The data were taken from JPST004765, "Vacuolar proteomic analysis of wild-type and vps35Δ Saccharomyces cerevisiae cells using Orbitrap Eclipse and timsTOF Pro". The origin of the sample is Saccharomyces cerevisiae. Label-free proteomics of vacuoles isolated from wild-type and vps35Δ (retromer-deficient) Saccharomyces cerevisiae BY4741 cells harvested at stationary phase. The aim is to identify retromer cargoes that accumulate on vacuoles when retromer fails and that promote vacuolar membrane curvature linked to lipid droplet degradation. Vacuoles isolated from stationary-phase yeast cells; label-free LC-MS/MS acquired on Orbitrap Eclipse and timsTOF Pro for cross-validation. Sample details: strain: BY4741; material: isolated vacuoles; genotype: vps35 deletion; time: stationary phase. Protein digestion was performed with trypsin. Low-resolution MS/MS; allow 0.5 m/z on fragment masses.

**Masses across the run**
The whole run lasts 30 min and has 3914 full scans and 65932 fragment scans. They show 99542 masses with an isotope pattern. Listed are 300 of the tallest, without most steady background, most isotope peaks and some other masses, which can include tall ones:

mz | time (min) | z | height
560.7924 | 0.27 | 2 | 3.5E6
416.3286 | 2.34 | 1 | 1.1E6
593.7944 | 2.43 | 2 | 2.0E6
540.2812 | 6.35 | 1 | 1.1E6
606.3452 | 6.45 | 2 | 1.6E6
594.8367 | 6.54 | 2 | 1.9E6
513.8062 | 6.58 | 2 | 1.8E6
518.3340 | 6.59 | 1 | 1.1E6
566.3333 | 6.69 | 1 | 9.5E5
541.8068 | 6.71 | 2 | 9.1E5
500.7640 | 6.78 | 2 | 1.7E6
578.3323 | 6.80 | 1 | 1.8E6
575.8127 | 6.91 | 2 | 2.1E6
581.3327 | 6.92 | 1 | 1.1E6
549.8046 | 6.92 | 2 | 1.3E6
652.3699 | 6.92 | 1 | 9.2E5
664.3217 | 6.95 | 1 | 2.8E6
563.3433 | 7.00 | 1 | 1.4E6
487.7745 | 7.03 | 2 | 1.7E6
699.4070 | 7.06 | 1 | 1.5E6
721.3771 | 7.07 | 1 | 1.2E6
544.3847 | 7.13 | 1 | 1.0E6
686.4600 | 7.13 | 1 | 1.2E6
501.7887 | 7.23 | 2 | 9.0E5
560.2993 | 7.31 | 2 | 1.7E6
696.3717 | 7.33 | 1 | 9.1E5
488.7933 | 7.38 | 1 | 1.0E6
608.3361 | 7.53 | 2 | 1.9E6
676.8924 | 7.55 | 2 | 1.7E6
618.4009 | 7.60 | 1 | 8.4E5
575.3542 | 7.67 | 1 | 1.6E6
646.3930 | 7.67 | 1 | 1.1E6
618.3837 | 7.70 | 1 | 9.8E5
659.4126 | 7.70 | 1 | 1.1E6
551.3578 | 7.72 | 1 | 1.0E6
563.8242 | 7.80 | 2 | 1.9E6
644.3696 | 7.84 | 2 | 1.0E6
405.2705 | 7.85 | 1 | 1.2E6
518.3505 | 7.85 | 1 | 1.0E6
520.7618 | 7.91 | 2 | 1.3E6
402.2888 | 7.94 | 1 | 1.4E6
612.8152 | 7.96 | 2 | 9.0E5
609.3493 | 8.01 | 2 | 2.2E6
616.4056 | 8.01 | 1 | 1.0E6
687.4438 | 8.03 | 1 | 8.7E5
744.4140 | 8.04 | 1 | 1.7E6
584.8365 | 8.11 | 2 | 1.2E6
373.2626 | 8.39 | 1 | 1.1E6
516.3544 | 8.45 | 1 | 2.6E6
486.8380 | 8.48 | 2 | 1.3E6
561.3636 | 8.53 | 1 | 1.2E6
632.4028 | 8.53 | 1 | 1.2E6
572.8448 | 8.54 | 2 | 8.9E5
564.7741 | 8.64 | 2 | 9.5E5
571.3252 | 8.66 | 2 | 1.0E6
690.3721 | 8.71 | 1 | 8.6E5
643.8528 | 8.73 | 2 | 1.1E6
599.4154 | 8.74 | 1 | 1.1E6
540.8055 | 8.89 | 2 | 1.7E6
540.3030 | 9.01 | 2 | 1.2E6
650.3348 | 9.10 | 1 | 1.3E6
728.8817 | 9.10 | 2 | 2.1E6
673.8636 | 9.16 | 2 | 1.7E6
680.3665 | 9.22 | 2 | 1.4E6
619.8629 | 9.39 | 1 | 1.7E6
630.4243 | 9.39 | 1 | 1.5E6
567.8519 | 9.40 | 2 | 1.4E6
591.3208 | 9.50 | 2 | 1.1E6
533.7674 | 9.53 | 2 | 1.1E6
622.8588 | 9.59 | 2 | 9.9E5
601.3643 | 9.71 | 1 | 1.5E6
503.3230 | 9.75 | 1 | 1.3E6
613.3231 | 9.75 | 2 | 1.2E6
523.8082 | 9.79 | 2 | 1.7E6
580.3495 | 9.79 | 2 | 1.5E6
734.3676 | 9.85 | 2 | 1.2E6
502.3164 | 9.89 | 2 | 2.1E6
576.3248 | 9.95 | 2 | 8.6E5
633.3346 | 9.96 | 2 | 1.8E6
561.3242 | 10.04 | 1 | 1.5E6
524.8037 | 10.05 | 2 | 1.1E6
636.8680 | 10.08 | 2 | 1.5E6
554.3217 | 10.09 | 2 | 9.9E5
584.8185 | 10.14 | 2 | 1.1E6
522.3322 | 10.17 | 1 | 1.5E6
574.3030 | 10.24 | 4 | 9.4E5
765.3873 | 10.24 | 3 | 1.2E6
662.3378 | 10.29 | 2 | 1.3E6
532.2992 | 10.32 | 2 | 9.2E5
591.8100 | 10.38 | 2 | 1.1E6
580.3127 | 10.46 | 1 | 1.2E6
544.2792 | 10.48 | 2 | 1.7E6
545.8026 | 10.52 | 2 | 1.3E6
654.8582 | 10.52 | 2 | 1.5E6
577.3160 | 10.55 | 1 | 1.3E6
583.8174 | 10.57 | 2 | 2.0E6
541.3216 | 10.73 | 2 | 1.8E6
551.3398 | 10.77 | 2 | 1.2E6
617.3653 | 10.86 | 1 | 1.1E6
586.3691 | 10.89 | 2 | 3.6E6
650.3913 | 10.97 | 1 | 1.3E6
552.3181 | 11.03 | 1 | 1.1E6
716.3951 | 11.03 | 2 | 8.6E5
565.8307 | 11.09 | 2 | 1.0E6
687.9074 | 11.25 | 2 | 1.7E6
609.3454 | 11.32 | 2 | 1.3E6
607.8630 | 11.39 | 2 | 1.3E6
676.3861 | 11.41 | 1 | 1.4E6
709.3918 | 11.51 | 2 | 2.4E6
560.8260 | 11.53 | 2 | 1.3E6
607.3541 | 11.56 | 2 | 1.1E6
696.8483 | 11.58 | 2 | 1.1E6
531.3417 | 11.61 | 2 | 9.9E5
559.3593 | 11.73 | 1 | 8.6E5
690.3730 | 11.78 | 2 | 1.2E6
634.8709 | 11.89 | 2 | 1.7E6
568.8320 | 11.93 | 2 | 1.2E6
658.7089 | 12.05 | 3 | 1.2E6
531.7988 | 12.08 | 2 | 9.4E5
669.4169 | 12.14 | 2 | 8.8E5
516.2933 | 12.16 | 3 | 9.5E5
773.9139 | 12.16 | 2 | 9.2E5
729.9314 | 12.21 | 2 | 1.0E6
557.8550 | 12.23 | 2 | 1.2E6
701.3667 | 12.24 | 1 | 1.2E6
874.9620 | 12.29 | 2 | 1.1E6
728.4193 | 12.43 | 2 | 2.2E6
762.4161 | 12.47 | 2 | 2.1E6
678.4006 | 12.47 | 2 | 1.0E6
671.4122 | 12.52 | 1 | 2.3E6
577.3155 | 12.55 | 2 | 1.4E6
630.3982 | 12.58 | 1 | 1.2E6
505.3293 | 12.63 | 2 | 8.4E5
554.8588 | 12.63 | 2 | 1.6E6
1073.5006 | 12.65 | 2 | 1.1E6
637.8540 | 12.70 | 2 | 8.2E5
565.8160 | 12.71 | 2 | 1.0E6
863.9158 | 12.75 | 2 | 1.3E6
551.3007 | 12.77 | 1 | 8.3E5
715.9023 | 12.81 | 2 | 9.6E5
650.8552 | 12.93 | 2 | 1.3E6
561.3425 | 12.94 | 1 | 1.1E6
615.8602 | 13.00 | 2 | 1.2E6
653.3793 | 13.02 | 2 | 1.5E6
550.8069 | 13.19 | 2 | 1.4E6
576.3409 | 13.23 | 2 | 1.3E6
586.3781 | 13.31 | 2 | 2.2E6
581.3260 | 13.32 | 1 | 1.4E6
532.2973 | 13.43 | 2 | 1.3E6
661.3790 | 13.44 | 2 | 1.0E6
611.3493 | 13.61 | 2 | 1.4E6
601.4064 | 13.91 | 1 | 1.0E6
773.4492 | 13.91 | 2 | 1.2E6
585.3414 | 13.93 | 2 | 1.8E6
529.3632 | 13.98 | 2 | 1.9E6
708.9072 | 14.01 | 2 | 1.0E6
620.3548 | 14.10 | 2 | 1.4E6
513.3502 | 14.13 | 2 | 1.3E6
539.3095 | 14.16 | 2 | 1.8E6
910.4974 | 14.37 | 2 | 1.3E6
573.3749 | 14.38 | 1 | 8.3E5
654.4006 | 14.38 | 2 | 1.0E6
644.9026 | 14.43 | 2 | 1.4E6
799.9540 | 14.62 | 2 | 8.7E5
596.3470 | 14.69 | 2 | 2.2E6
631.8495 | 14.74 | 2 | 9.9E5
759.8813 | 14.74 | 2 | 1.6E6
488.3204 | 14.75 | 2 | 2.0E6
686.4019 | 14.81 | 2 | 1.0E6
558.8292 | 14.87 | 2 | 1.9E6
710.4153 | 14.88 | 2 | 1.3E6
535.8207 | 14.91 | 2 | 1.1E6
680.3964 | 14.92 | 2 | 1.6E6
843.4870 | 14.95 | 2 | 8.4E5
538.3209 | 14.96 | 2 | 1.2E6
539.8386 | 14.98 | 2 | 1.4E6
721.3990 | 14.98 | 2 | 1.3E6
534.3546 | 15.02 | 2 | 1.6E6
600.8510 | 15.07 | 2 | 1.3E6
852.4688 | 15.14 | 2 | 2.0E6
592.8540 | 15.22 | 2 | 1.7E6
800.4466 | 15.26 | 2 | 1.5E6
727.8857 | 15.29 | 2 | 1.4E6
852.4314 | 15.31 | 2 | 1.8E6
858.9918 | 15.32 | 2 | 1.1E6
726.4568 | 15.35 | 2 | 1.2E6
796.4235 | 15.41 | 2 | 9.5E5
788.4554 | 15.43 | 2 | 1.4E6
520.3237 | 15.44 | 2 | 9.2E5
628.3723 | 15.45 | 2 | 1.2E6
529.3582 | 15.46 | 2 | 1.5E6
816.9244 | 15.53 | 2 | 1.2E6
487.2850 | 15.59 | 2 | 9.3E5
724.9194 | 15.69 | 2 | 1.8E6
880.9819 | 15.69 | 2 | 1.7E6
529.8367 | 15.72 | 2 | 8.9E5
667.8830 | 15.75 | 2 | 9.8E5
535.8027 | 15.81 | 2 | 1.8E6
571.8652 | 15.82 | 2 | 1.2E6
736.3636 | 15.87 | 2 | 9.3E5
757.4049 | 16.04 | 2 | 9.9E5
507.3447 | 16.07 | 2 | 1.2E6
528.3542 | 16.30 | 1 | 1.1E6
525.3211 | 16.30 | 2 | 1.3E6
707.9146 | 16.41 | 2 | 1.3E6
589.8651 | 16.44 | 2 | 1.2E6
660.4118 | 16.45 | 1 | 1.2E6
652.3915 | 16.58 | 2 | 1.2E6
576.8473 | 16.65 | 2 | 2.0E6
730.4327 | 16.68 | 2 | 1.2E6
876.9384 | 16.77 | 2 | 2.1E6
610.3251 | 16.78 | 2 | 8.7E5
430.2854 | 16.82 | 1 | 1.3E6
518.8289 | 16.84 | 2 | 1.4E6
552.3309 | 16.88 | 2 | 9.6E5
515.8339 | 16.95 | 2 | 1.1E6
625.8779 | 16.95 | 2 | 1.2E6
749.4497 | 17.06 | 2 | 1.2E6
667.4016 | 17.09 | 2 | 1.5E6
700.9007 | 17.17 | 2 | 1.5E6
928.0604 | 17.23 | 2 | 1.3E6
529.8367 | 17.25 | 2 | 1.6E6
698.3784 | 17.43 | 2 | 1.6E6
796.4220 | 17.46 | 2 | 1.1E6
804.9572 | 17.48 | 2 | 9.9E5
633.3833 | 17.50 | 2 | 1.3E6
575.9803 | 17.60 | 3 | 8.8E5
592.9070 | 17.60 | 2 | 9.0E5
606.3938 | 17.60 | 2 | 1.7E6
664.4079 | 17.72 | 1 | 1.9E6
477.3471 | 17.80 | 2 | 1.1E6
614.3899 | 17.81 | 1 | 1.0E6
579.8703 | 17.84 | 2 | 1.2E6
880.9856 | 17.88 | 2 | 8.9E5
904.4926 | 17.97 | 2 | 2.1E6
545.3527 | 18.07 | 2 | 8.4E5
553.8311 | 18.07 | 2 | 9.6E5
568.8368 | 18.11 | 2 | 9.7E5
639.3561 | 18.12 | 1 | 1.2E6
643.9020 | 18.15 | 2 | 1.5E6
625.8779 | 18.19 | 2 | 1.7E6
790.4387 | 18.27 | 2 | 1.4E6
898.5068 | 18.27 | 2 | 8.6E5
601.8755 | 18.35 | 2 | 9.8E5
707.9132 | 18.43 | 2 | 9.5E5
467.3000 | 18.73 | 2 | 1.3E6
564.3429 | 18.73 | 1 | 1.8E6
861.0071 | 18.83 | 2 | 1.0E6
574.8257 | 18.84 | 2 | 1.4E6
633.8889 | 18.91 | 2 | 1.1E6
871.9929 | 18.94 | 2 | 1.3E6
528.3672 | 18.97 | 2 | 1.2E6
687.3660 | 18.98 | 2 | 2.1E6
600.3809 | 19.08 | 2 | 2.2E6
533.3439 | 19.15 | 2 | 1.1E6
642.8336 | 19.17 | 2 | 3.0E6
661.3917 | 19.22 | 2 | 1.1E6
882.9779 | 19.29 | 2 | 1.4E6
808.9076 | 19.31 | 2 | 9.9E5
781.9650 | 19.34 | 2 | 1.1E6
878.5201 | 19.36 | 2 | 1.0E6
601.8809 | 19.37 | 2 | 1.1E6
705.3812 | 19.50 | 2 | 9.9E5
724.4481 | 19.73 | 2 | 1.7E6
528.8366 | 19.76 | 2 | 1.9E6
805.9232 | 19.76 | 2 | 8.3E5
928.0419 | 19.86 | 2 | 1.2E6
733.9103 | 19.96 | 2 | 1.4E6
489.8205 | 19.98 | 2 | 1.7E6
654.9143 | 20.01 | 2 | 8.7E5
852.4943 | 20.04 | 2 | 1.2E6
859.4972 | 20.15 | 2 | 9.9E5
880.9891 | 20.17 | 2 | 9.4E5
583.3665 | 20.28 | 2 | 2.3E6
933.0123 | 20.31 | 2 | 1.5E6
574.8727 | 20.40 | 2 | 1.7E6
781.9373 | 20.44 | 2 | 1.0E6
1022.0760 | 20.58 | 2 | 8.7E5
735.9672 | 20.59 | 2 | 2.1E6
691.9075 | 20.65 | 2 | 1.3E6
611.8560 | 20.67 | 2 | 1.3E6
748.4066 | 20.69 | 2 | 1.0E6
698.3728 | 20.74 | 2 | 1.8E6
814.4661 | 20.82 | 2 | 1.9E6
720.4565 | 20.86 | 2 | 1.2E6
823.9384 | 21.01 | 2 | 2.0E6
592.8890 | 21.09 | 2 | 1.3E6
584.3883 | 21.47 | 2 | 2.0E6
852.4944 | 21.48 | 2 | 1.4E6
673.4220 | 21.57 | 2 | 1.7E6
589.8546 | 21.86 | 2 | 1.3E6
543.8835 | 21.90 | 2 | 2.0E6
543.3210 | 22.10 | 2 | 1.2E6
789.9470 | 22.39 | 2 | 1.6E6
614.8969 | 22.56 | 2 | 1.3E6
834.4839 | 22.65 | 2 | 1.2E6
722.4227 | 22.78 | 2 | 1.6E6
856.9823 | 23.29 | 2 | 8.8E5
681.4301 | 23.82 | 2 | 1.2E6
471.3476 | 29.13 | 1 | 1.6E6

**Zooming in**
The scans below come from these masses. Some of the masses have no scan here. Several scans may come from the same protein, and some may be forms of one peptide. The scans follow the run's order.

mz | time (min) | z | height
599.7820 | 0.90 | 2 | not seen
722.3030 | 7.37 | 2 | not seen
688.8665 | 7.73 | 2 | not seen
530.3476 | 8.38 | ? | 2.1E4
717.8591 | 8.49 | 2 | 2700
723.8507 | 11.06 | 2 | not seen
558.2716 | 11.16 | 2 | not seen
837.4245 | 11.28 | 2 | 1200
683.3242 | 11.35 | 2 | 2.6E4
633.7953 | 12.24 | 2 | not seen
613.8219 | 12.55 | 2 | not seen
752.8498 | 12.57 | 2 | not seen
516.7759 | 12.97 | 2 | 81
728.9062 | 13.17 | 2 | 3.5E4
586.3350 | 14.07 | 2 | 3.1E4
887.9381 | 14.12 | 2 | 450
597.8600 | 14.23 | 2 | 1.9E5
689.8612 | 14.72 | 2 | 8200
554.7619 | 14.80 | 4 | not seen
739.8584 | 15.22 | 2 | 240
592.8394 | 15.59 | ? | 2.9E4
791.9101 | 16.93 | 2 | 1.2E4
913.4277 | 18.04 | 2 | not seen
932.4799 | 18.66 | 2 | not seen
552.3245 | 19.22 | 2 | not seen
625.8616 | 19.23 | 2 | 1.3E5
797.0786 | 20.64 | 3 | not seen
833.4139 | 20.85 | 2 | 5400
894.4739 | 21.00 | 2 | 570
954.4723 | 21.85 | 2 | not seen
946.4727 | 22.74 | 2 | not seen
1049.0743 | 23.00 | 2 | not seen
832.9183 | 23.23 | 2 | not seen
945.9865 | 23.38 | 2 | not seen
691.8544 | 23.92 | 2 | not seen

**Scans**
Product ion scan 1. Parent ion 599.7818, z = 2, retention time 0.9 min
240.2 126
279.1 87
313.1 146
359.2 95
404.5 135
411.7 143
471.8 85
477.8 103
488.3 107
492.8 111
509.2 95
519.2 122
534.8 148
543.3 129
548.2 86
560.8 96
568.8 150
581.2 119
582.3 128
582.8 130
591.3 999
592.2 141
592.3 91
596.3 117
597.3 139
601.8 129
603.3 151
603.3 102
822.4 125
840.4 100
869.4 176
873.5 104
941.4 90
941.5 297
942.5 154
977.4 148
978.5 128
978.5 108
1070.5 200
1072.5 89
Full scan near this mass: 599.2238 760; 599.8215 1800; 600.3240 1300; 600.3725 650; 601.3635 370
Interpreted peaks: 596.3 (y5), 840.4 (y7 +ED), 941.5 (y8 +T), 1070.5 (y9 +E), 359.2 (b3 +KET), 488.3 (b4 +E), 603.3 (b5 +D), 822.4 (y7-H2O), 240.2 (b2-H2O), 977.4 (b8-H2O), 942.5 (y8 isotope)
Peptide call: KETEDYTQGK
ID confidence: 0.99
From: Protein AST2 (AST2, P39945)

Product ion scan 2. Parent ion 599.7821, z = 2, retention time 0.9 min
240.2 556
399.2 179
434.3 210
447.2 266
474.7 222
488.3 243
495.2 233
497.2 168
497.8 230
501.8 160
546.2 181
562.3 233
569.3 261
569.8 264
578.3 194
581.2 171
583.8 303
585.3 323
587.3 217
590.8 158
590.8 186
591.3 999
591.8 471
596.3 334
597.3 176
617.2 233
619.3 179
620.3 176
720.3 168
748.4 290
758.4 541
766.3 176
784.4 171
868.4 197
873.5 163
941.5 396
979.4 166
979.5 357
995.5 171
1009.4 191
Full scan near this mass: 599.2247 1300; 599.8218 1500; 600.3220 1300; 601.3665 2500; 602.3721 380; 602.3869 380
The same precursor as scan 1 and at about the same time. The peaks in common include scan 1's b4, y5 and y8.
Interpreted peaks: 596.3 (y5), 941.5 (y8 +TED), 488.3 (b4), 766.3 (b6 +DY), 995.5 (b8 +TQ), 578.3 (y5-H2O), 240.2 (b2-H2O), 585.3 (b5-H2O), 748.4 (b6-H2O), 590.8 (prec-H2O++)
Peptide call: KETEDYTQGK
ID confidence: 0.99
From: Protein AST2 (AST2, P39945)

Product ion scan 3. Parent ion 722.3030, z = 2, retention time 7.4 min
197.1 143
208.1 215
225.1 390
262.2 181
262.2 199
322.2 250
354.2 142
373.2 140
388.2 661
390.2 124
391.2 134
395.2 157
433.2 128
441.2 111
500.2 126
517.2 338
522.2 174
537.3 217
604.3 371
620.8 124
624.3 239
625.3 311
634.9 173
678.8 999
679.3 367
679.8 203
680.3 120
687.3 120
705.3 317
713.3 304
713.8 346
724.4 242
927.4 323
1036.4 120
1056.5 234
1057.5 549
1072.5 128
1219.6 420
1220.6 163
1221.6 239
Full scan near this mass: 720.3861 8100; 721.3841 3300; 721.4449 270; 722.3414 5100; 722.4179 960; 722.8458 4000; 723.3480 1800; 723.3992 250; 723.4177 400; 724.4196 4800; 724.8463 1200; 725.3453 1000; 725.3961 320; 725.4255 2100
Interpreted peaks: 262.2 (y2 +DK), 390.2 (y3 +Q), 537.3 (y4 +F), 624.3 (y5 +S), 927.4 (y8 +SSE), 1056.5 (y9 +E), 1219.6 (y10 +Y), 678.8 (y11++ +H), 225.1 (b2 +SH), 388.2 (b3 +Y), 517.2 (b4 +E), 604.3 (b5 +S), 373.2 (y3-NH3), 208.1 (b2-NH3), 500.2 (b4-NH3), 1036.4 (b9-H2O), 197.1 (a2), 713.3 (prec-H2O++), 1220.6 (y10 isotope)
Peptide call: SHYESSESFQDK
ID confidence: 0.99
From: Thiosulfate sulfurtransferase TUM1 (TUM1, Q08686)

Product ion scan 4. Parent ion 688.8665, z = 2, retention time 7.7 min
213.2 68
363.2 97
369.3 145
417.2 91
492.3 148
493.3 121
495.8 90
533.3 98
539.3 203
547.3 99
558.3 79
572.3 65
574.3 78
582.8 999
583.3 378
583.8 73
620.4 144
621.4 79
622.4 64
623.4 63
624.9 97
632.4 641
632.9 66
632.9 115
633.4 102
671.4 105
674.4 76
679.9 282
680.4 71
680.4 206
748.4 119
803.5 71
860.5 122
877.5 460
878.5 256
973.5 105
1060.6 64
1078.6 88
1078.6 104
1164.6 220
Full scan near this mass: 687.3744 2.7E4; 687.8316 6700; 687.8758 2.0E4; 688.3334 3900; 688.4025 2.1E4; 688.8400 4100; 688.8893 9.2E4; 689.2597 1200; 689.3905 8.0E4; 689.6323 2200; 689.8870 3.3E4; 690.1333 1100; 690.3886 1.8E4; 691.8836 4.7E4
Interpreted peaks: 363.2 (y3 +ESK), 492.3 (y4 +E), 620.4 (y5 +K), 748.4 (y6 +Q), 877.5 (y7 +E), 495.8 (y8++ +I), 539.3 (y9++ +S), 1164.6 (y10 +S), 582.8 (y10++), 632.4 (y11++ +V), 213.2 (b2 +IV), 572.3 (b10++), 860.5 (y7-NH3), 973.5 (y8-NH3), 1060.6 (y9-NH3), 369.3 (b4-H2O), 679.9 (prec-H2O++), 878.5 (y7 isotope)
Peptide call: IVSSIEQKEESK
ID confidence: 0.99
From: Protein BMH1 (BMH1, P29311) (or a close relative)

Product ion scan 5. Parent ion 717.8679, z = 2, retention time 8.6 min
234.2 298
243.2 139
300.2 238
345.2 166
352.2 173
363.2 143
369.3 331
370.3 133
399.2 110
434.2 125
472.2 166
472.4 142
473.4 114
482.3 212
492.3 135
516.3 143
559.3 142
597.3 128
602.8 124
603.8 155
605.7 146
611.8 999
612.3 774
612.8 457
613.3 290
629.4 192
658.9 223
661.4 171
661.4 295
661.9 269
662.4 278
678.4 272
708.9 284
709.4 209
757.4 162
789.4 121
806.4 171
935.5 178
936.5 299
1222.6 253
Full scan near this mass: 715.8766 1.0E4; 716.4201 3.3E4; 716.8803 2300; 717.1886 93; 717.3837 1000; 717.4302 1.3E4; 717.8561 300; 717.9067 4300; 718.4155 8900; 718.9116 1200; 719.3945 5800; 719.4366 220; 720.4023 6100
Compared with scan 4, the neutral mass is about 58.00 Da heavier. Recurring here: scan 4's y3 and y4. Shifted by that mass, divided by the ion's charge: scan 4's y5 to 678.4, y6 to 806.4, y7 to 935.5, y10 to 1222.6, y10++ to 611.8.
Interpreted peaks: 234.2 (y2 +SK), 363.2 (y3 +E), 492.3 (y4 +E), 678.4 (y5 +K(+58.01)), 806.4 (y6 +Q), 935.5 (y7 +E), 1222.6 (y10 +SSI), 611.8 (y10++), 300.2 (b3 +IVS), 629.4 (b6 +SIE), 757.4 (b7 +Q), 345.2 (y3-H2O), 789.4 (y6-NH3), 369.3 (b4-H2O), 482.3 (b5-H2O), 472.4 (a5), 661.4 (y5-NH3 or y11++), 708.9 (prec-H2O++)
Peptide call: IVSSIEQK(+58.01)EESK
ID confidence: 0.75
Other candidates: another sequence or form, 0.25
From: Protein BMH1 (BMH1, P29311) (or a close relative), if the peptide is right

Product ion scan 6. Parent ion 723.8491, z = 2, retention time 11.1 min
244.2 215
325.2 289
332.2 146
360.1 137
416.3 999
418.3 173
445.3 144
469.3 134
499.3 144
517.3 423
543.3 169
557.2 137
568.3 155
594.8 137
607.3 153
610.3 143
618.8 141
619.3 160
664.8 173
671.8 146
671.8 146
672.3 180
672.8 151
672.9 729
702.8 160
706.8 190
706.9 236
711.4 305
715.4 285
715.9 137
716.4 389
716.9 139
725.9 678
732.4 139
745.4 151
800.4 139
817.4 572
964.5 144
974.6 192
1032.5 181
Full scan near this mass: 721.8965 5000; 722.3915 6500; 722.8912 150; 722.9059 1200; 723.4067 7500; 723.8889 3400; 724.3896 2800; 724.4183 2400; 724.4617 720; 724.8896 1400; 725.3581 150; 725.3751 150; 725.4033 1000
Interpreted peaks: 416.3 (y4), 517.3 (y5 +T), 244.2 (b2 +KD), 716.4 (b6), 817.4 (b7 +T), 499.3 (y5-H2O), 800.4 (b7-NH3)
Peptide call: KDDDEITITPGDK
ID confidence: 0.50
Other candidates: another sequence or form, 0.50
From: Protein BZZ1 (BZZ1, P38822), if the peptide is right

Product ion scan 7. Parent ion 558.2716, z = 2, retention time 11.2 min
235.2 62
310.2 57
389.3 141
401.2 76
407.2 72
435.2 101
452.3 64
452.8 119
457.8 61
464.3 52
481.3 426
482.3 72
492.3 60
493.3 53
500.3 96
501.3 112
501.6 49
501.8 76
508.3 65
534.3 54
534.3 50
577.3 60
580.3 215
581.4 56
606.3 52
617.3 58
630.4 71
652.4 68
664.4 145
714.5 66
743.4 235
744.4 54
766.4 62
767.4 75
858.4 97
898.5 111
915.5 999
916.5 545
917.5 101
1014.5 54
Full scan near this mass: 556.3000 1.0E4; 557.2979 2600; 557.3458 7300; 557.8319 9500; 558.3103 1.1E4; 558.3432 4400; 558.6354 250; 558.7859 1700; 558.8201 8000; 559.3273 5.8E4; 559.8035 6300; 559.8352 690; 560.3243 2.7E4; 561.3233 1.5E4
Interpreted peaks: 310.2 (y2 +YK), 481.3 (y4 +GN), 580.3 (y5 +V), 743.4 (y6 +Y), 858.4 (y7 +D), 915.5 (y8 +G), 1014.5 (y9 +V), 407.2 (y3-NH3), 464.3 (y4-NH3), 898.5 (y8-NH3), 617.3 (b6-H2O), 664.4 (a7), 482.3 (y4 isotope), 581.4 (y5 isotope), 744.4 (y6 isotope), 916.5 (y8 isotope)
Peptide call: TVGDYVGNYK
ID confidence: 0.99
From: Protein AST2 (AST2, P39945)

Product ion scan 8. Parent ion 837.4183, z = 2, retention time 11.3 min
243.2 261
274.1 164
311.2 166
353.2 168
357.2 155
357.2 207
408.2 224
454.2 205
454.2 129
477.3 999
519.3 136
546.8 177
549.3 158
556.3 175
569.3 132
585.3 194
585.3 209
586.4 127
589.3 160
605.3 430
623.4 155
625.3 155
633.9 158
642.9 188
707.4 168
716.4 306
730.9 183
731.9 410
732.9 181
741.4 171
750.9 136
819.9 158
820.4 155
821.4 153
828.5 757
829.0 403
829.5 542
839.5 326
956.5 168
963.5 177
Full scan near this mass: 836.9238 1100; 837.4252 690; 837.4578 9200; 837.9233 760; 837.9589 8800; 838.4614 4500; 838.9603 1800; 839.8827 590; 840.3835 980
Interpreted peaks: 477.3 (y4), 605.3 (y5 +Q), 716.4 (y12++), 243.2 (b2 +EI), 357.2 (b3 +N), 956.5 (b8), 642.9 (b11++ +IQS), 454.2 (b4-NH3), 556.3 (a5), 707.4 (b12++ or y12-H2O++), 828.5 (prec-H2O++)
Peptide call: EINNLKDEIQSENK
ID confidence: 0.99
From: Golgi to ER traffic protein 1 (GET1, P53192)

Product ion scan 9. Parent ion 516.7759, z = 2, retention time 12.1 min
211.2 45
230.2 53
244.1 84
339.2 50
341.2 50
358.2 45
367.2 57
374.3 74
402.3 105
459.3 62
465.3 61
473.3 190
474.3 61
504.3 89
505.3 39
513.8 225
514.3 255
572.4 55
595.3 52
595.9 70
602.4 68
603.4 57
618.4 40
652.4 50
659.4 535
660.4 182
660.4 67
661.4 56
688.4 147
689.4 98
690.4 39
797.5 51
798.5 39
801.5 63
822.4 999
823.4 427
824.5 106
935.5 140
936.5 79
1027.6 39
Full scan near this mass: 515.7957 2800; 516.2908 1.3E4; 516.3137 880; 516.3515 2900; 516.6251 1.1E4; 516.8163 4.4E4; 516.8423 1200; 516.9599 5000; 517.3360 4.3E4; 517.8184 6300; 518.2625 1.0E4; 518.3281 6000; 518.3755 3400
Interpreted peaks: 402.3 (y4), 473.3 (y5 +A), 602.4 (y6 +E), 659.4 (y7 +G), 822.4 (y8 +Y), 935.5 (y9 +I), 211.2 (b2 +PI), 374.3 (b3 +Y), 688.4 (b7), 801.5 (b8 +I), 459.3 (y9-H2O++), 474.3 (y5 isotope), 660.4 (y7 isotope), 823.4 (y8 isotope), 936.5 (y9 isotope)
Peptide call: PIYGEAGIGR
ID confidence: 0.99
From: Protein AST2 (AST2, P39945)

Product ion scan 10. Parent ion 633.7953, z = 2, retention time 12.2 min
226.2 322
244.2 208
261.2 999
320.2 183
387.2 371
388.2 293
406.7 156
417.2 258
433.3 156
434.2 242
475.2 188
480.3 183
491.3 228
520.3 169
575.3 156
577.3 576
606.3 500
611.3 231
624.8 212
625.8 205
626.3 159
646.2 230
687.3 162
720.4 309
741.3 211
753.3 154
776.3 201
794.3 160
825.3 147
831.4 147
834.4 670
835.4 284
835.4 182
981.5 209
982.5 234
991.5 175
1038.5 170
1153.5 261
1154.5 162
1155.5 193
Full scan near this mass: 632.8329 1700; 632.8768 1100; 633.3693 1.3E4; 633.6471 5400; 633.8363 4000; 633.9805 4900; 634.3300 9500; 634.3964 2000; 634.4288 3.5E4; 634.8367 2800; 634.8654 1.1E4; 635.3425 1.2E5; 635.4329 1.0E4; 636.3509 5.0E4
Interpreted peaks: 261.2 (y2 +NK), 491.3 (y4 +MV), 606.3 (y5 +D), 720.4 (y6 +N), 834.4 (y7 +N), 981.5 (y8 +F), 1038.5 (y9 +G), 1153.5 (y10 +N(+0.98)), 577.3 (y10++), 433.3 (b4), 776.3 (b7 +NND), 244.2 (y2-NH3), 624.8 (prec-H2O++), 835.4 (y7 isotope), 1154.5 (y10 isotope)
Peptide call: IN(+0.98)GFNNDMVNK
ID confidence: 0.90
From: Protein BZZ1 (BZZ1, P38822)

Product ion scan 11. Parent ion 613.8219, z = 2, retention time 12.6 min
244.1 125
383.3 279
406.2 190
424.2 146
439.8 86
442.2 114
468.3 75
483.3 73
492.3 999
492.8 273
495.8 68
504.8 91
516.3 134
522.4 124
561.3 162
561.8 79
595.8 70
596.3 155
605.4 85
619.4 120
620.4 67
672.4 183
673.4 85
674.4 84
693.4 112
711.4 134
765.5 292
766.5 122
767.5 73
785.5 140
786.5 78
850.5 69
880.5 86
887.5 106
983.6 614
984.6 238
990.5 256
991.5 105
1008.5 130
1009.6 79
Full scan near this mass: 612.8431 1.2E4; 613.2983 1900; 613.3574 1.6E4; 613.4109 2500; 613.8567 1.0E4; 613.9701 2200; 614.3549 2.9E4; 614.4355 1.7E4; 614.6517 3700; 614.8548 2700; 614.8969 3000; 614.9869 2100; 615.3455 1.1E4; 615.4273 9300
Interpreted peaks: 516.3 (y5), 672.4 (y6 +R), 785.5 (y7 +L), 983.6 (y9 +PT), 492.3 (y9++), 244.1 (b2 +EN), 442.2 (b4 +PT), 711.4 (b6 +LR), 1008.5 (b9 +PAE), 504.8 (b9++), 561.3 (b10++ +I), 483.3 (y9-H2O++), 424.2 (b4-H2O), 693.4 (b6-H2O), 990.5 (b9-H2O), 495.8 (b9-H2O++), 673.4 (y6 isotope), 786.5 (y7 isotope), 984.6 (y9 isotope), 1009.6 (b9 isotope)
Peptide call: ENPTLRPAEIS
ID confidence: 0.99
From: ARS-binding factor 2, mitochondrial (ABF2, Q02486)

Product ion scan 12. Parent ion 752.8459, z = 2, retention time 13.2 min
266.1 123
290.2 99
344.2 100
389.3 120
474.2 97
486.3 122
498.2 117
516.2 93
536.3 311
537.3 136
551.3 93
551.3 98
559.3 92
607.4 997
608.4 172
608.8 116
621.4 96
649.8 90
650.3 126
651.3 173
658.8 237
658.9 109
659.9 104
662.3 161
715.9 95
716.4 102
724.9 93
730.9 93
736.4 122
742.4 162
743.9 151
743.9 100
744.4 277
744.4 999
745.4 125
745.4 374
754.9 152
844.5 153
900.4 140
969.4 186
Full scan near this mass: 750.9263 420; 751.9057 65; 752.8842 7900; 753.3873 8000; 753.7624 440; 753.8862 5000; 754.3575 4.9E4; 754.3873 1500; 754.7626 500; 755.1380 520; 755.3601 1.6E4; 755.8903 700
Interpreted peaks: 389.3 (y3 +VDR), 536.3 (y4 +F), 607.4 (y5 +A), 744.4 (y6 +H), 486.3 (y8++ +QV), 658.8 (y11++ +TDE), 662.3 (b6), 969.4 (b9 +VHA), 516.2 (b5-H2O), 290.2 (y2 or b3), 743.9 (prec-H2O++), 537.3 (y4 isotope), 608.4 (y5 isotope), 745.4 (y6 isotope)
Peptide call: GMTDEQVHAFVDR
ID confidence: 0.99
From: Probable ATP-dependent kinase TDA10 (TDA10, P42938)

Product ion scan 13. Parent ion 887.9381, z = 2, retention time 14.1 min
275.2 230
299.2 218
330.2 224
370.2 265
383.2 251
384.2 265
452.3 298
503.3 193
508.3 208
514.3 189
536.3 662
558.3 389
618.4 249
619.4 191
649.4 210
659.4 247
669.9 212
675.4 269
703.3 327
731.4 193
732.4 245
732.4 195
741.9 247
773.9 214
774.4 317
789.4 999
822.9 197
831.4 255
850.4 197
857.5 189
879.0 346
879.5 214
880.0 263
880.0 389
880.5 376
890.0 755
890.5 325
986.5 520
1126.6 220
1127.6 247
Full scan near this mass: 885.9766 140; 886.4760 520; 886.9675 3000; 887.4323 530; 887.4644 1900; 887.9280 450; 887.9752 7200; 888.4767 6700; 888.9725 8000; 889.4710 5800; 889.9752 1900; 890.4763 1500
Interpreted peaks: 503.3 (y4), 789.4 (y7 +GDN), 1126.6 (y10 +THV), 669.9 (y12++ +VI), 741.9 (y14++ +SG), 536.3 (b5), 649.4 (b6 +I), 986.5 (b9 +THV), 275.2 (b2-H2O), 508.3 (a5), 732.4 (y6 or b7-H2O), 879.0 (prec-H2O++)
Peptide call: EYSGVITHVGDNLTNR
ID confidence: 0.99
From: Protein AST2 (AST2, P39945)

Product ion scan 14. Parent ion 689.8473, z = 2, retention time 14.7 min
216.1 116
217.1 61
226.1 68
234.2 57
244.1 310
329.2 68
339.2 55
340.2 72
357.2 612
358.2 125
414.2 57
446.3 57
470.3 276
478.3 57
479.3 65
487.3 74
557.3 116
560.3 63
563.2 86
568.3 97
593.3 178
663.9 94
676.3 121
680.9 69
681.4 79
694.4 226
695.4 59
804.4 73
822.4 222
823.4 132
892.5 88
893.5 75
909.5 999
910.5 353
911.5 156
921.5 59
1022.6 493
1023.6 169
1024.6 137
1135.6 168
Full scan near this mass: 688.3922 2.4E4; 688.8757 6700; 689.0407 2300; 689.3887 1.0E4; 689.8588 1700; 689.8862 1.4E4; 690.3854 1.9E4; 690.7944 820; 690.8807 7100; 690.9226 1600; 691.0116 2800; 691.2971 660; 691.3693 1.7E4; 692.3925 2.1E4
Interpreted peaks: 234.2 (y2 +SK), 478.3 (y4 +MI), 593.3 (y5 +D), 694.4 (y6 +T), 822.4 (y7 +Q), 909.5 (y8 +S), 1022.6 (y9 +L), 1135.6 (y10 +I), 568.3 (y10++), 244.1 (b2 +NE), 357.2 (b3 +I), 470.3 (b4 +L), 557.3 (b5 +S), 676.3 (y6-H2O), 804.4 (y7-H2O), 892.5 (y8-NH3), 446.3 (y8-H2O++), 226.1 (b2-H2O), 339.2 (b3-H2O), 340.2 (b3-NH3), 216.1 (a2), 680.9 (prec-H2O++), 358.2 (b3 isotope), 695.4 (y6 isotope), 823.4 (y7 isotope), 910.5 (y8 isotope), 1023.6 (y9 isotope)
Peptide call: NEILSQTDMISK
ID confidence: 0.99
From: Protein BZZ1 (BZZ1, P38822)

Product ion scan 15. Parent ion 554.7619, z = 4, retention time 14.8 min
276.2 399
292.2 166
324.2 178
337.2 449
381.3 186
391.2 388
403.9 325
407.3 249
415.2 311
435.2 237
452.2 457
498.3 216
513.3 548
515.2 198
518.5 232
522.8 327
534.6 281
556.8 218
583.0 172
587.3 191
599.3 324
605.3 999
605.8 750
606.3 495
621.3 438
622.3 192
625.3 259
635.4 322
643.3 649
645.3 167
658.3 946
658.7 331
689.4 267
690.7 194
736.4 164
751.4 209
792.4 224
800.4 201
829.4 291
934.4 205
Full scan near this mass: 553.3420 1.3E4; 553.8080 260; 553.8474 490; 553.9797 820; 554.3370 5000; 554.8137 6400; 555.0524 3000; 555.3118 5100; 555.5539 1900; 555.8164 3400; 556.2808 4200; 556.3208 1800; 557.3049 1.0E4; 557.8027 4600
Interpreted peaks: 276.2 (y2 +EK), 391.2 (y3 +D), 643.3 (y5 +HD), 829.4 (y6 +W), 415.2 (y6++), 513.3 (y8++ +PV), 556.8 (y9++ +S), 605.3 (y10++ +P), 403.9 (y10+++), 800.4 (y13++ +VYK), 621.3 (y15+++ +DF), 645.3 (b11++), 625.3 (y5-H2O), 337.2 (b3-H2O), 452.2 (b4-H2O), 599.3 (b5-H2O), 587.3 (b10-H2O++)
Peptide call: EPQDFVYKPSPVWHDDEK
ID confidence: 0.99
From: Protein BZZ1 (BZZ1, P38822)

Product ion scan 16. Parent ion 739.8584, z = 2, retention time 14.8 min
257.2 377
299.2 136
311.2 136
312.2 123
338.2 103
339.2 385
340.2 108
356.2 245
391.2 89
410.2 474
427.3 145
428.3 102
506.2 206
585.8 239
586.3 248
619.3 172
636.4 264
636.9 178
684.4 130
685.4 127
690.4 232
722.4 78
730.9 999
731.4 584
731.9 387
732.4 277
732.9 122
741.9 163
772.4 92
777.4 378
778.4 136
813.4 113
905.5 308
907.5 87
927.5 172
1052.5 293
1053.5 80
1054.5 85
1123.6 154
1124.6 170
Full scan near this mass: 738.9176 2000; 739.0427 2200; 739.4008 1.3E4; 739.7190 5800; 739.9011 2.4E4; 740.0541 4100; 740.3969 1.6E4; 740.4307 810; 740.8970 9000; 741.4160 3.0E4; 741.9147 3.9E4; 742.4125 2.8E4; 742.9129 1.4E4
Interpreted peaks: 391.2 (y3 +EDK), 506.2 (y4 +D), 619.3 (y5 +L), 690.4 (y6 +A), 777.4 (y7 +S), 905.5 (y8 +Q), 1052.5 (y9 +F), 1123.6 (y10 +A), 257.2 (b3 +QGA), 356.2 (b4 +V), 427.3 (b5 +A), 338.2 (b4-H2O), 339.2 (b4-NH3), 410.2 (b5-NH3), 684.4 (b7-H2O), 772.4 (b8-NH3), 730.9 (prec-H2O++), 778.4 (y7 isotope), 1053.5 (y9 isotope)
Peptide call: QGAVAFQSALDEDK
ID confidence: 0.99
From: Protein transport protein USE1 (USE1, P53146)

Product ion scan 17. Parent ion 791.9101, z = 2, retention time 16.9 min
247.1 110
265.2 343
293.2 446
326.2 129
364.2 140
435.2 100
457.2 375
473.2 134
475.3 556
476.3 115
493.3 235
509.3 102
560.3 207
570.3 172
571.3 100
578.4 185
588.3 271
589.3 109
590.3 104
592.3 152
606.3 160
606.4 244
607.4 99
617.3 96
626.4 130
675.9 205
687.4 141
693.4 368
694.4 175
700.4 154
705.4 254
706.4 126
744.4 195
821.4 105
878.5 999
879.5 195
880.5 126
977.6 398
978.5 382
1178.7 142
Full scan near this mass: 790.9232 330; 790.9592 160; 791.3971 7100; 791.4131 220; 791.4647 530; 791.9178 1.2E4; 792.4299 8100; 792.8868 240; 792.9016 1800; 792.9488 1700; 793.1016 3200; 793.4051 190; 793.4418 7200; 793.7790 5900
Interpreted peaks: 509.3 (y4), 693.4 (y6 +PS), 821.4 (y7 +K), 878.5 (y8 +G), 977.6 (y9 +V), 293.2 (b2 +EY), 493.3 (b4 +IS), 606.4 (b5 +I), 705.4 (b6 +V), 475.3 (b4-H2O), 588.3 (b5-H2O), 687.4 (b6-H2O), 744.4 (b7-H2O), 265.2 (a2), 578.4 (a5), 476.3 (b4-H2O isotope), 589.3 (b5-H2O isotope), 607.4 (b5 isotope), 694.4 (y6 isotope), 706.4 (b6 isotope), 879.5 (y8 isotope)
Peptide call: EYISIVGKPSFQSQ
ID confidence: 0.99
From: Phosphoribosylformylglycinamidine synthase (ADE6, P38972)

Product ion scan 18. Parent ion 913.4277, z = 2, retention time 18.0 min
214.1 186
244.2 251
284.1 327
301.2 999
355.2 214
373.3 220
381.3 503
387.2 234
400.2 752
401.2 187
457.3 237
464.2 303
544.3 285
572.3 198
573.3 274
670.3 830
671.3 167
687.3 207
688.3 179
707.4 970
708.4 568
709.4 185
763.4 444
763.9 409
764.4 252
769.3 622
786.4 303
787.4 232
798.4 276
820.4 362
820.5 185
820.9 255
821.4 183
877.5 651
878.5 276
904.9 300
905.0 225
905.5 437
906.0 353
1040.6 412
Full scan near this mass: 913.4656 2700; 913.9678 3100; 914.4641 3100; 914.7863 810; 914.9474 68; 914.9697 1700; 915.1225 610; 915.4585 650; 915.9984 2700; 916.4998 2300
Interpreted peaks: 244.2 (y2 +PK), 381.3 (y3 +H), 544.3 (y4 +Y), 707.4 (y5 +Y), 820.4 (y6 +I), 877.5 (y7 +G), 1040.6 (y8 +Y), 763.4 (y13++), 301.2 (b2 +WN), 400.2 (b3 +V), 457.3 (b4 +G), 572.3 (b5 +D), 687.3 (b6 +D), 786.4 (b7 +V), 284.1 (b2-NH3), 670.3 (b6-NH3), 769.3 (b7-NH3), 401.2 (b3 isotope), 671.3 (b6-NH3 isotope), 708.4 (y5 isotope), 878.5 (y7 isotope)
Peptide call: WNVGDDVYGIYYHPK
ID confidence: 0.99
From: Protein AST2 (AST2, P39945)

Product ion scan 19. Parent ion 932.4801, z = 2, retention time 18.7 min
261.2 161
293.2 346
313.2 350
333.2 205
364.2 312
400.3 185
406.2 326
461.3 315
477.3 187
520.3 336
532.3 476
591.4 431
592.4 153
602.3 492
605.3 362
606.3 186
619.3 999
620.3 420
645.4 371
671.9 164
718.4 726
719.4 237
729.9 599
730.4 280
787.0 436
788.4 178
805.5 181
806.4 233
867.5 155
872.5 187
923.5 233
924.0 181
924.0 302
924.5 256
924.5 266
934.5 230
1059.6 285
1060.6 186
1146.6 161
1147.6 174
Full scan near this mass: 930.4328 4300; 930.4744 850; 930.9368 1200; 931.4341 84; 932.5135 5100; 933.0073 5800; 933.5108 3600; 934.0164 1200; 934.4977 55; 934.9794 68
Interpreted peaks: 1059.6 (y9), 1146.6 (y10 +S), 729.9 (y13++ +NVV), 293.2 (b2 +EY), 406.2 (b3 +L), 520.3 (b4 +N), 619.3 (b5 +V), 718.4 (b6 +V), 805.5 (b7 +S), 602.3 (b5-NH3), 788.4 (b7-NH3), 591.4 (a5), 923.5 (prec-H2O++), 620.3 (b5 isotope), 719.4 (b6 isotope), 1060.6 (y9 isotope)
Peptide call: EYLNVVSPFTSHETLK
ID confidence: 0.90
From: Protein BZZ1 (BZZ1, P38822)

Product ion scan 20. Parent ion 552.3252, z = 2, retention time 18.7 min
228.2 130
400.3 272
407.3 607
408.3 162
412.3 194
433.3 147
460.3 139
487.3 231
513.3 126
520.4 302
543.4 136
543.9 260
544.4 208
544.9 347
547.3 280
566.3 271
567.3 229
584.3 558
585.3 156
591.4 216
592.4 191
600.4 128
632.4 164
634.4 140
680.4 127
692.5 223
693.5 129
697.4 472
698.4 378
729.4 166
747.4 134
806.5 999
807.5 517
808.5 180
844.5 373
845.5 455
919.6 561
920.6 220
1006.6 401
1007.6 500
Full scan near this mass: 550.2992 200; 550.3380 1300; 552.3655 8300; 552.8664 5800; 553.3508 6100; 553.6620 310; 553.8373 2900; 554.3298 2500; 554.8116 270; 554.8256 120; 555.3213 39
Interpreted peaks: 407.3 (y3 +FIK), 520.4 (y4 +I), 591.4 (y5 +A), 692.5 (y6 +T), 806.5 (y7 +N), 919.6 (y8 +L), 460.3 (y8++), 1006.6 (y9 +S), 412.3 (b4), 513.3 (b5 +T), 584.3 (b6 +A), 697.4 (b7 +I), 844.5 (b8 +F), 566.3 (b6-H2O), 680.4 (b7-NH3), 543.4 (prec-H2O++), 408.3 (y3 isotope), 585.3 (b6 isotope), 693.5 (y6 isotope), 807.5 (y7 isotope), 920.6 (y8 isotope)
Peptide call: PSLNTAIFIK
ID confidence: 0.99
From: Protein BZZ1 (BZZ1, P38822)

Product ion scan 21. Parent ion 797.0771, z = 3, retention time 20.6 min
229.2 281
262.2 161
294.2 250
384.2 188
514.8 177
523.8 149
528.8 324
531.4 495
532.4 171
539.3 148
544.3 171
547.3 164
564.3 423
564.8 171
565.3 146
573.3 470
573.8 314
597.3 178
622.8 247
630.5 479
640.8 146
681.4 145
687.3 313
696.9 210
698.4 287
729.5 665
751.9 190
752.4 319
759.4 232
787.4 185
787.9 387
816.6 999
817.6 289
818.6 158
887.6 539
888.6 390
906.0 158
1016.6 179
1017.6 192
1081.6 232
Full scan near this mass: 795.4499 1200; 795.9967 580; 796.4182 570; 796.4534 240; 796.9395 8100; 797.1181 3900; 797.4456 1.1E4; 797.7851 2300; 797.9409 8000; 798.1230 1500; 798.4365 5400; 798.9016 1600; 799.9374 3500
Interpreted peaks: 531.4 (y5), 630.5 (y6 +V), 729.5 (y7 +V), 816.6 (y8 +S), 887.6 (y9 +A), 1016.6 (y10 +E), 229.2 (b2 +VE), 687.3 (b13++), 787.4 (b15++ +EA), 564.3 (b11-H2O++ or y11-H2O++), 573.3 (b11++ or y11++), 622.8 (b12++ or y12++), 751.9 (b14++ or y15++), 532.4 (y5 isotope), 817.6 (y8 isotope), 888.6 (y9 isotope)
Peptide call: VESTYGHNVSAVEEASVVLLGTK
ID confidence: 0.90
From: Pyrroline-5-carboxylate reductase (PRO3, P32263)

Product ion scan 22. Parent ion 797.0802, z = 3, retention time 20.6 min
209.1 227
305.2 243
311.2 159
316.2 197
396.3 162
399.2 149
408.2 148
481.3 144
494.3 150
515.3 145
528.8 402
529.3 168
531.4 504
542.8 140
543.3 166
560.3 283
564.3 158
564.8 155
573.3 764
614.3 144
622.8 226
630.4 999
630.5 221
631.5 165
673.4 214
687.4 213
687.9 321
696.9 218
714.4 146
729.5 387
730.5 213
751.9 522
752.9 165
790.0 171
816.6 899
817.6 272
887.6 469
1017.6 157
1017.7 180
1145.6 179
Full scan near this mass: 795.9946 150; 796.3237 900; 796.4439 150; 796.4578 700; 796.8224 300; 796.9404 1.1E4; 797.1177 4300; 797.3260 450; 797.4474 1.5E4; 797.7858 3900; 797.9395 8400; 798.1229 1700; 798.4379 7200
Same precursor as scan 21 and at about the same time. The peaks in common include scan 21's b13++, y5, y6, y7, y8 and y9.
Interpreted peaks: 305.2 (y3 +GTK), 531.4 (y5 +LL), 630.4 (y6 +V), 729.5 (y7 +V), 816.6 (y8 +S), 887.6 (y9 +A), 316.2 (b3 +VES), 494.3 (b9++), 687.4 (b13++), 399.2 (b4-H2O), 564.3 (b11-H2O++ or y11-H2O++), 573.3 (b11++ or y11++), 622.8 (b12++ or y12++), 751.9 (b14++ or y15++), 1145.6 (b11 or y22++), 730.5 (y7 isotope), 817.6 (y8 isotope)
Peptide call: VESTYGHNVSAVEEASVVLLGTK
ID confidence: 0.99
From: Pyrroline-5-carboxylate reductase (PRO3, P32263)

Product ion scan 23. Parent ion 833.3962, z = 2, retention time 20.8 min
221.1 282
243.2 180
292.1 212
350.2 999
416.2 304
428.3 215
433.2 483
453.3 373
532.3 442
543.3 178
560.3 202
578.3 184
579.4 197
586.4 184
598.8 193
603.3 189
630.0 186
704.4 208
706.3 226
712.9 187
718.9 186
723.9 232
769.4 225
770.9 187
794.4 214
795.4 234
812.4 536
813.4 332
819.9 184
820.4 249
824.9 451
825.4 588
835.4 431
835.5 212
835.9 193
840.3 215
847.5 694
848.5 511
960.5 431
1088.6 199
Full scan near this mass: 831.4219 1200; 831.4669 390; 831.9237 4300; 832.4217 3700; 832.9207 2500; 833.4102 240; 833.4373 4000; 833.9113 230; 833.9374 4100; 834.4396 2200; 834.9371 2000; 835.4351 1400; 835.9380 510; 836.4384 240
Interpreted peaks: 433.2 (y3 +EER), 532.3 (y4 +V), 847.5 (y7 +SDL), 960.5 (y8 +L), 1088.6 (y9 +Q), 221.1 (b2 +GY), 350.2 (b3 +E), 578.3 (b5 +LD), 706.3 (b6 +Q), 416.2 (y3-NH3), 560.3 (b5-H2O)
Peptide call: GYELDQLSDLVEER
ID confidence: 0.90
From: Syntaxin-8 (SYN8, P31377)

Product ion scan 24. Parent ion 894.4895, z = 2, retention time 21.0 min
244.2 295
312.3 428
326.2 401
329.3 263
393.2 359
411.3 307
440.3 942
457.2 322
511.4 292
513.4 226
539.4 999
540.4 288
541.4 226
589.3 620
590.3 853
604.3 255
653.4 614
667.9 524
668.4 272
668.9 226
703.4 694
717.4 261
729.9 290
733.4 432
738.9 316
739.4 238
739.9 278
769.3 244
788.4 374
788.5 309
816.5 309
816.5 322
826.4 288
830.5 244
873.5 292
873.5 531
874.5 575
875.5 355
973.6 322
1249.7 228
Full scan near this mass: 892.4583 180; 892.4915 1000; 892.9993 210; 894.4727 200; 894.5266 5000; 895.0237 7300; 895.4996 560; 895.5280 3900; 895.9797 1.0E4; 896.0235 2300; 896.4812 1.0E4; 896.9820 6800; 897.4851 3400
Interpreted peaks: 393.2 (y3 +DMK), 589.3 (y5 +PV), 703.4 (y6 +N), 873.5 (y8 +GL), 1249.7 (y11 +NYV), 738.9 (y13++ +QV), 788.4 (y14++ +V), 312.3 (b3 +LVV), 440.3 (b4 +Q), 539.4 (b5 +V), 653.4 (b6 +N), 729.9 (y13-H2O++), 511.4 (a5), 816.5 (y7 or b7), 540.4 (b5 isotope)
Peptide call: LVVQVNYVGLNPVDMK
ID confidence: 0.99
From: Protein AST2 (AST2, P39945)

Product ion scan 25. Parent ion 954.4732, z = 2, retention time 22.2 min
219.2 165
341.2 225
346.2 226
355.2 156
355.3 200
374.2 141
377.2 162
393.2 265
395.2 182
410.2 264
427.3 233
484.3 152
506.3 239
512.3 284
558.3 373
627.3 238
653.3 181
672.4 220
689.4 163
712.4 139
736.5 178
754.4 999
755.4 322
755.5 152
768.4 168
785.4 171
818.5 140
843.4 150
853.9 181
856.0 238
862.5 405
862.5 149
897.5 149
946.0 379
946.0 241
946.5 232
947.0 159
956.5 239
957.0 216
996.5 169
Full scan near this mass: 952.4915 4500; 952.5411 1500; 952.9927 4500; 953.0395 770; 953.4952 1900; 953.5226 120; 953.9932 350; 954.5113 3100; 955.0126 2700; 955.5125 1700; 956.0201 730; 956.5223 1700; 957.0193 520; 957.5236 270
Interpreted peaks: 393.2 (y3 +MDK), 506.3 (y4 +I), 653.3 (y5 +M(+15.99)), 754.4 (y6 +T), 862.5 (y14++), 427.3 (b4), 558.3 (b5 +M), 672.4 (b6 +N), 785.4 (b7 +L), 410.2 (b4-NH3), 768.4 (b7-NH3), 755.4 (y6 isotope)
Peptide call: ALQNMNLQQITM(+15.99)IMDK
ID confidence: 0.90
Other candidates: ALQNMNLQQITMIM(+15.99)DK, 0.05
Too few site-determining ions to place the modification firmly.
From: Vacuolar protein-sorting-associated protein 46 (DID2, P69771)

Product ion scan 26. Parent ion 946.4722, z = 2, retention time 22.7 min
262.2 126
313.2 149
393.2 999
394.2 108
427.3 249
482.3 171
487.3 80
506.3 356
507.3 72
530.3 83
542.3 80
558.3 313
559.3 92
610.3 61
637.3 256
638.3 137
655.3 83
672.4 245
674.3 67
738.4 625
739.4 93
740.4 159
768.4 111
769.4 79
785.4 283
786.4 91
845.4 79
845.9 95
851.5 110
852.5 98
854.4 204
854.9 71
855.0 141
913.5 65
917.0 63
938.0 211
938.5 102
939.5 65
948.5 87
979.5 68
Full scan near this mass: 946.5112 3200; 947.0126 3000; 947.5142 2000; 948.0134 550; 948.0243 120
Against scan 25, the neutral mass is about 16.00 Da lighter. Shared peaks include that scan's b4, b5, b6, b7, y3 and y4. Shifted by that mass, divided by the ion's charge: that scan's y5 to 637.3, y6 to 738.4, y14++ to 854.4.
Interpreted peaks: 262.2 (y2 +DK), 393.2 (y3 +M), 506.3 (y4 +I), 637.3 (y5 +M), 738.4 (y6 +T), 851.5 (y7 +I), 979.5 (y8 +Q), 854.4 (y14++), 313.2 (b3 +ALQ), 427.3 (b4 +N), 558.3 (b5 +M), 672.4 (b6 +N), 785.4 (b7 +L), 913.5 (b8 +Q), 845.4 (y14-H2O++), 655.3 (b6-NH3), 768.4 (b7-NH3), 530.3 (a5), 394.2 (y3 isotope), 507.3 (y4 isotope), 559.3 (b5 isotope), 638.3 (y5 isotope), 739.4 (y6 isotope), 786.4 (b7 isotope)
Peptide call: ALQNMNLQQITMIMDK
ID confidence: 0.99
From: Vacuolar protein-sorting-associated protein 46 (DID2, P69771)

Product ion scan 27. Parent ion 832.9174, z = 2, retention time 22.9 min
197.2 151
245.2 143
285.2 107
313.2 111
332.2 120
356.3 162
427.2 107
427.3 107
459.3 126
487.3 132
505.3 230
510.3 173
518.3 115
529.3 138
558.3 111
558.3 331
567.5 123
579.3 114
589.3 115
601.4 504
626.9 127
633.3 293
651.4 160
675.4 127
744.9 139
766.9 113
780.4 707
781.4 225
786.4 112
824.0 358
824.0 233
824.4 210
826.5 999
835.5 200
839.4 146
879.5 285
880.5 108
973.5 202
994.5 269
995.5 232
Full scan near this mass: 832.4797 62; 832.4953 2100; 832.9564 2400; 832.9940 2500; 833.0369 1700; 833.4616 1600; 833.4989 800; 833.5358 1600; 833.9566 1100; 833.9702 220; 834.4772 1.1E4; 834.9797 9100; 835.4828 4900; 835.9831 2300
Interpreted peaks: 505.3 (y4), 633.3 (y5 +Q), 780.4 (y6 +F), 879.5 (y7 +V), 994.5 (y8 +D), 356.3 (b3 +LIE), 487.3 (b4 +M), 558.3 (b5 +A), 786.4 (b7 +LD), 459.3 (a4), 824.0 (prec-H2O++), 781.4 (y6 isotope), 880.5 (y7 isotope)
Peptide call: LIEMALDVFQNSER
ID confidence: 0.99
From: RNA polymerase-associated protein CTR9 (CTR9, P89105)

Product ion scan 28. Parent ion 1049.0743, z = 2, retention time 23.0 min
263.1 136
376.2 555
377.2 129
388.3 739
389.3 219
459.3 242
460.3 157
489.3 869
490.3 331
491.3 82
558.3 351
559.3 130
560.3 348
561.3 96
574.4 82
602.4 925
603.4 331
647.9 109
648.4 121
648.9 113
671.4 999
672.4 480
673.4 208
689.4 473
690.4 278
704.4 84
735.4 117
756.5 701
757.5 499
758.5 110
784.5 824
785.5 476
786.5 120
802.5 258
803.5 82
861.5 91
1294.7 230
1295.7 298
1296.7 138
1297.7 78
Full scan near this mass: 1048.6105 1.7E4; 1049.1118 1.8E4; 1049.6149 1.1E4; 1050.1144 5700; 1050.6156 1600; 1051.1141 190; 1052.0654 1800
Interpreted peaks: none made
Peptide call: not identified

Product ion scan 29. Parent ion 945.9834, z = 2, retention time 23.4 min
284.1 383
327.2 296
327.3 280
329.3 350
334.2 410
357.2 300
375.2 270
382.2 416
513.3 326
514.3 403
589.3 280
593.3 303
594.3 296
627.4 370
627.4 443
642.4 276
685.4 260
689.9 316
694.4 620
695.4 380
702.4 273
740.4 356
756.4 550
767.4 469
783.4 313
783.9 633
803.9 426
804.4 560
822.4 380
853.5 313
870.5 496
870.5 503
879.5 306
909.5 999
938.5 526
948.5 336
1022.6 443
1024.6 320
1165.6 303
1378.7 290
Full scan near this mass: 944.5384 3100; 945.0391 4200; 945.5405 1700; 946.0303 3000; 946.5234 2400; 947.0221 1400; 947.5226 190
Compared with scan 14, the neutral mass is about 512.27 Da heavier. Shared peaks include that scan's y5, y6, y7, y8 and y9. Shifted by that mass: that scan's b2 to 756.4 (b7 here).
Interpreted peaks: 593.3 (y5), 694.4 (y6 +T), 822.4 (y7 +Q), 909.5 (y8 +S), 1022.6 (y9 +L), 1378.7 (y12 +NEI), 689.9 (y12++), 327.2 (b4), 513.3 (b5 +W), 627.4 (b6 +N), 756.4 (b7 +E)
Peptide call: GVVAWNEILSQTDMISK
ID confidence: 0.99
From: Protein BZZ1 (BZZ1, P38822)

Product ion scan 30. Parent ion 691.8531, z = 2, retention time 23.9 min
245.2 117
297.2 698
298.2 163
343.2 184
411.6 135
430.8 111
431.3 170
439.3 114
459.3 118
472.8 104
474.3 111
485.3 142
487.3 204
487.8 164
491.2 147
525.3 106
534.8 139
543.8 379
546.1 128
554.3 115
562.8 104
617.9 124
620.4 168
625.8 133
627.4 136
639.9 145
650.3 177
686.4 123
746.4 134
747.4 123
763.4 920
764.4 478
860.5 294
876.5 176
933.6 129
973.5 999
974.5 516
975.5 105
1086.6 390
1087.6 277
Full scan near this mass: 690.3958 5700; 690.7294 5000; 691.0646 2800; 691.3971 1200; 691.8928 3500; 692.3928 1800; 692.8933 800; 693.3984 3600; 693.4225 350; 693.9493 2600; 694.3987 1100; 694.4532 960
Interpreted peaks: 297.2 (y2 +MF), 620.4 (y5 +PIL), 485.3 (b4), 763.4 (b6 +YD), 860.5 (b7 +P), 430.8 (b7++), 973.5 (b8 +I), 487.3 (b8++), 1086.6 (b9 +L), 543.8 (b9++), 746.4 (b6-NH3), 764.4 (b6 isotope), 974.5 (b8 isotope), 1087.6 (b9 isotope)
Peptide call: LKQDYDPILMF
ID confidence: 0.99
From: Vacuolar ATPase assembly protein VMA22 (VMA22, P38784)

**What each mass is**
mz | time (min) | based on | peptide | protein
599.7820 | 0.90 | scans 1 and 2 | KETEDYTQGK | AST2
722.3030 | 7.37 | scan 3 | SHYESSESFQDK | TUM1
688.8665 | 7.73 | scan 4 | IVSSIEQKEESK | BMH1 (or a close relative)
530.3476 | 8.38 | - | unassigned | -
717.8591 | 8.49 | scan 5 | IVSSIEQK(+58.01)EESK (uncertain) | BMH1 (or a close relative), if the peptide is right
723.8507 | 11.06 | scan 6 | KDDDEITITPGDK (only a guess) | BZZ1, if the peptide is right
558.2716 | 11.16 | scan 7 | TVGDYVGNYK | AST2
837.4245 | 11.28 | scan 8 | EINNLKDEIQSENK | GET1
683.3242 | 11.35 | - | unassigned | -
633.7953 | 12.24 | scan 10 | IN(+0.98)GFNNDMVNK | BZZ1
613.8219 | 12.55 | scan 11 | ENPTLRPAEIS | ABF2
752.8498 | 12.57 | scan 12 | GMTDEQVHAFVDR | TDA10
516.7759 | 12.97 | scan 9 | PIYGEAGIGR | AST2
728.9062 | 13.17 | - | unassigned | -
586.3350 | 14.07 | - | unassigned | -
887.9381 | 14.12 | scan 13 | EYSGVITHVGDNLTNR | AST2
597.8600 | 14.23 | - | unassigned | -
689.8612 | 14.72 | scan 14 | NEILSQTDMISK | BZZ1
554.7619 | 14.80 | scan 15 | EPQDFVYKPSPVWHDDEK | BZZ1
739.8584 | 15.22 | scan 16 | QGAVAFQSALDEDK | USE1
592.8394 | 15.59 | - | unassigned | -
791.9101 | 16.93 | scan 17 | EYISIVGKPSFQSQ | ADE6
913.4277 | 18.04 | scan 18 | WNVGDDVYGIYYHPK | AST2
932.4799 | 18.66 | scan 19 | EYLNVVSPFTSHETLK | BZZ1
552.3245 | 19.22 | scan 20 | PSLNTAIFIK | BZZ1
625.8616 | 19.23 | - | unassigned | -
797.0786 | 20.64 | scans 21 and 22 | VESTYGHNVSAVEEASVVLLGTK | PRO3
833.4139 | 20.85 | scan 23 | GYELDQLSDLVEER | SYN8
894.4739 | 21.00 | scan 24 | LVVQVNYVGLNPVDMK | AST2
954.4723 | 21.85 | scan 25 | ALQNMNLQQITM(+15.99)IMDK (site uncertain) | DID2
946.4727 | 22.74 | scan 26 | ALQNMNLQQITMIMDK | DID2
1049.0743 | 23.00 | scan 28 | unassigned | -
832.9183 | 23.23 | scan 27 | LIEMALDVFQNSER | CTR9
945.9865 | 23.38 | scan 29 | GVVAWNEILSQTDMISK | BZZ1
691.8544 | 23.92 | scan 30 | LKQDYDPILMF | VMA22

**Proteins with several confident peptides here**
- Scans 1, 2, 7, 9, 13, 18 and 24: 6 peptides of Protein AST2 (AST2, P39945). These scans cover residues 79-94, 102-142, 288-297 and 327-336 of its 430 residues.
- Scans 10, 14, 15, 19, 20 and 29: 6 peptides of Protein BZZ1 (BZZ1, P38822). These scans cover residues 85-101, 132-142, 268-277, 285-302 and 367-382 of its 633 residues. Scan 6 may belong here too.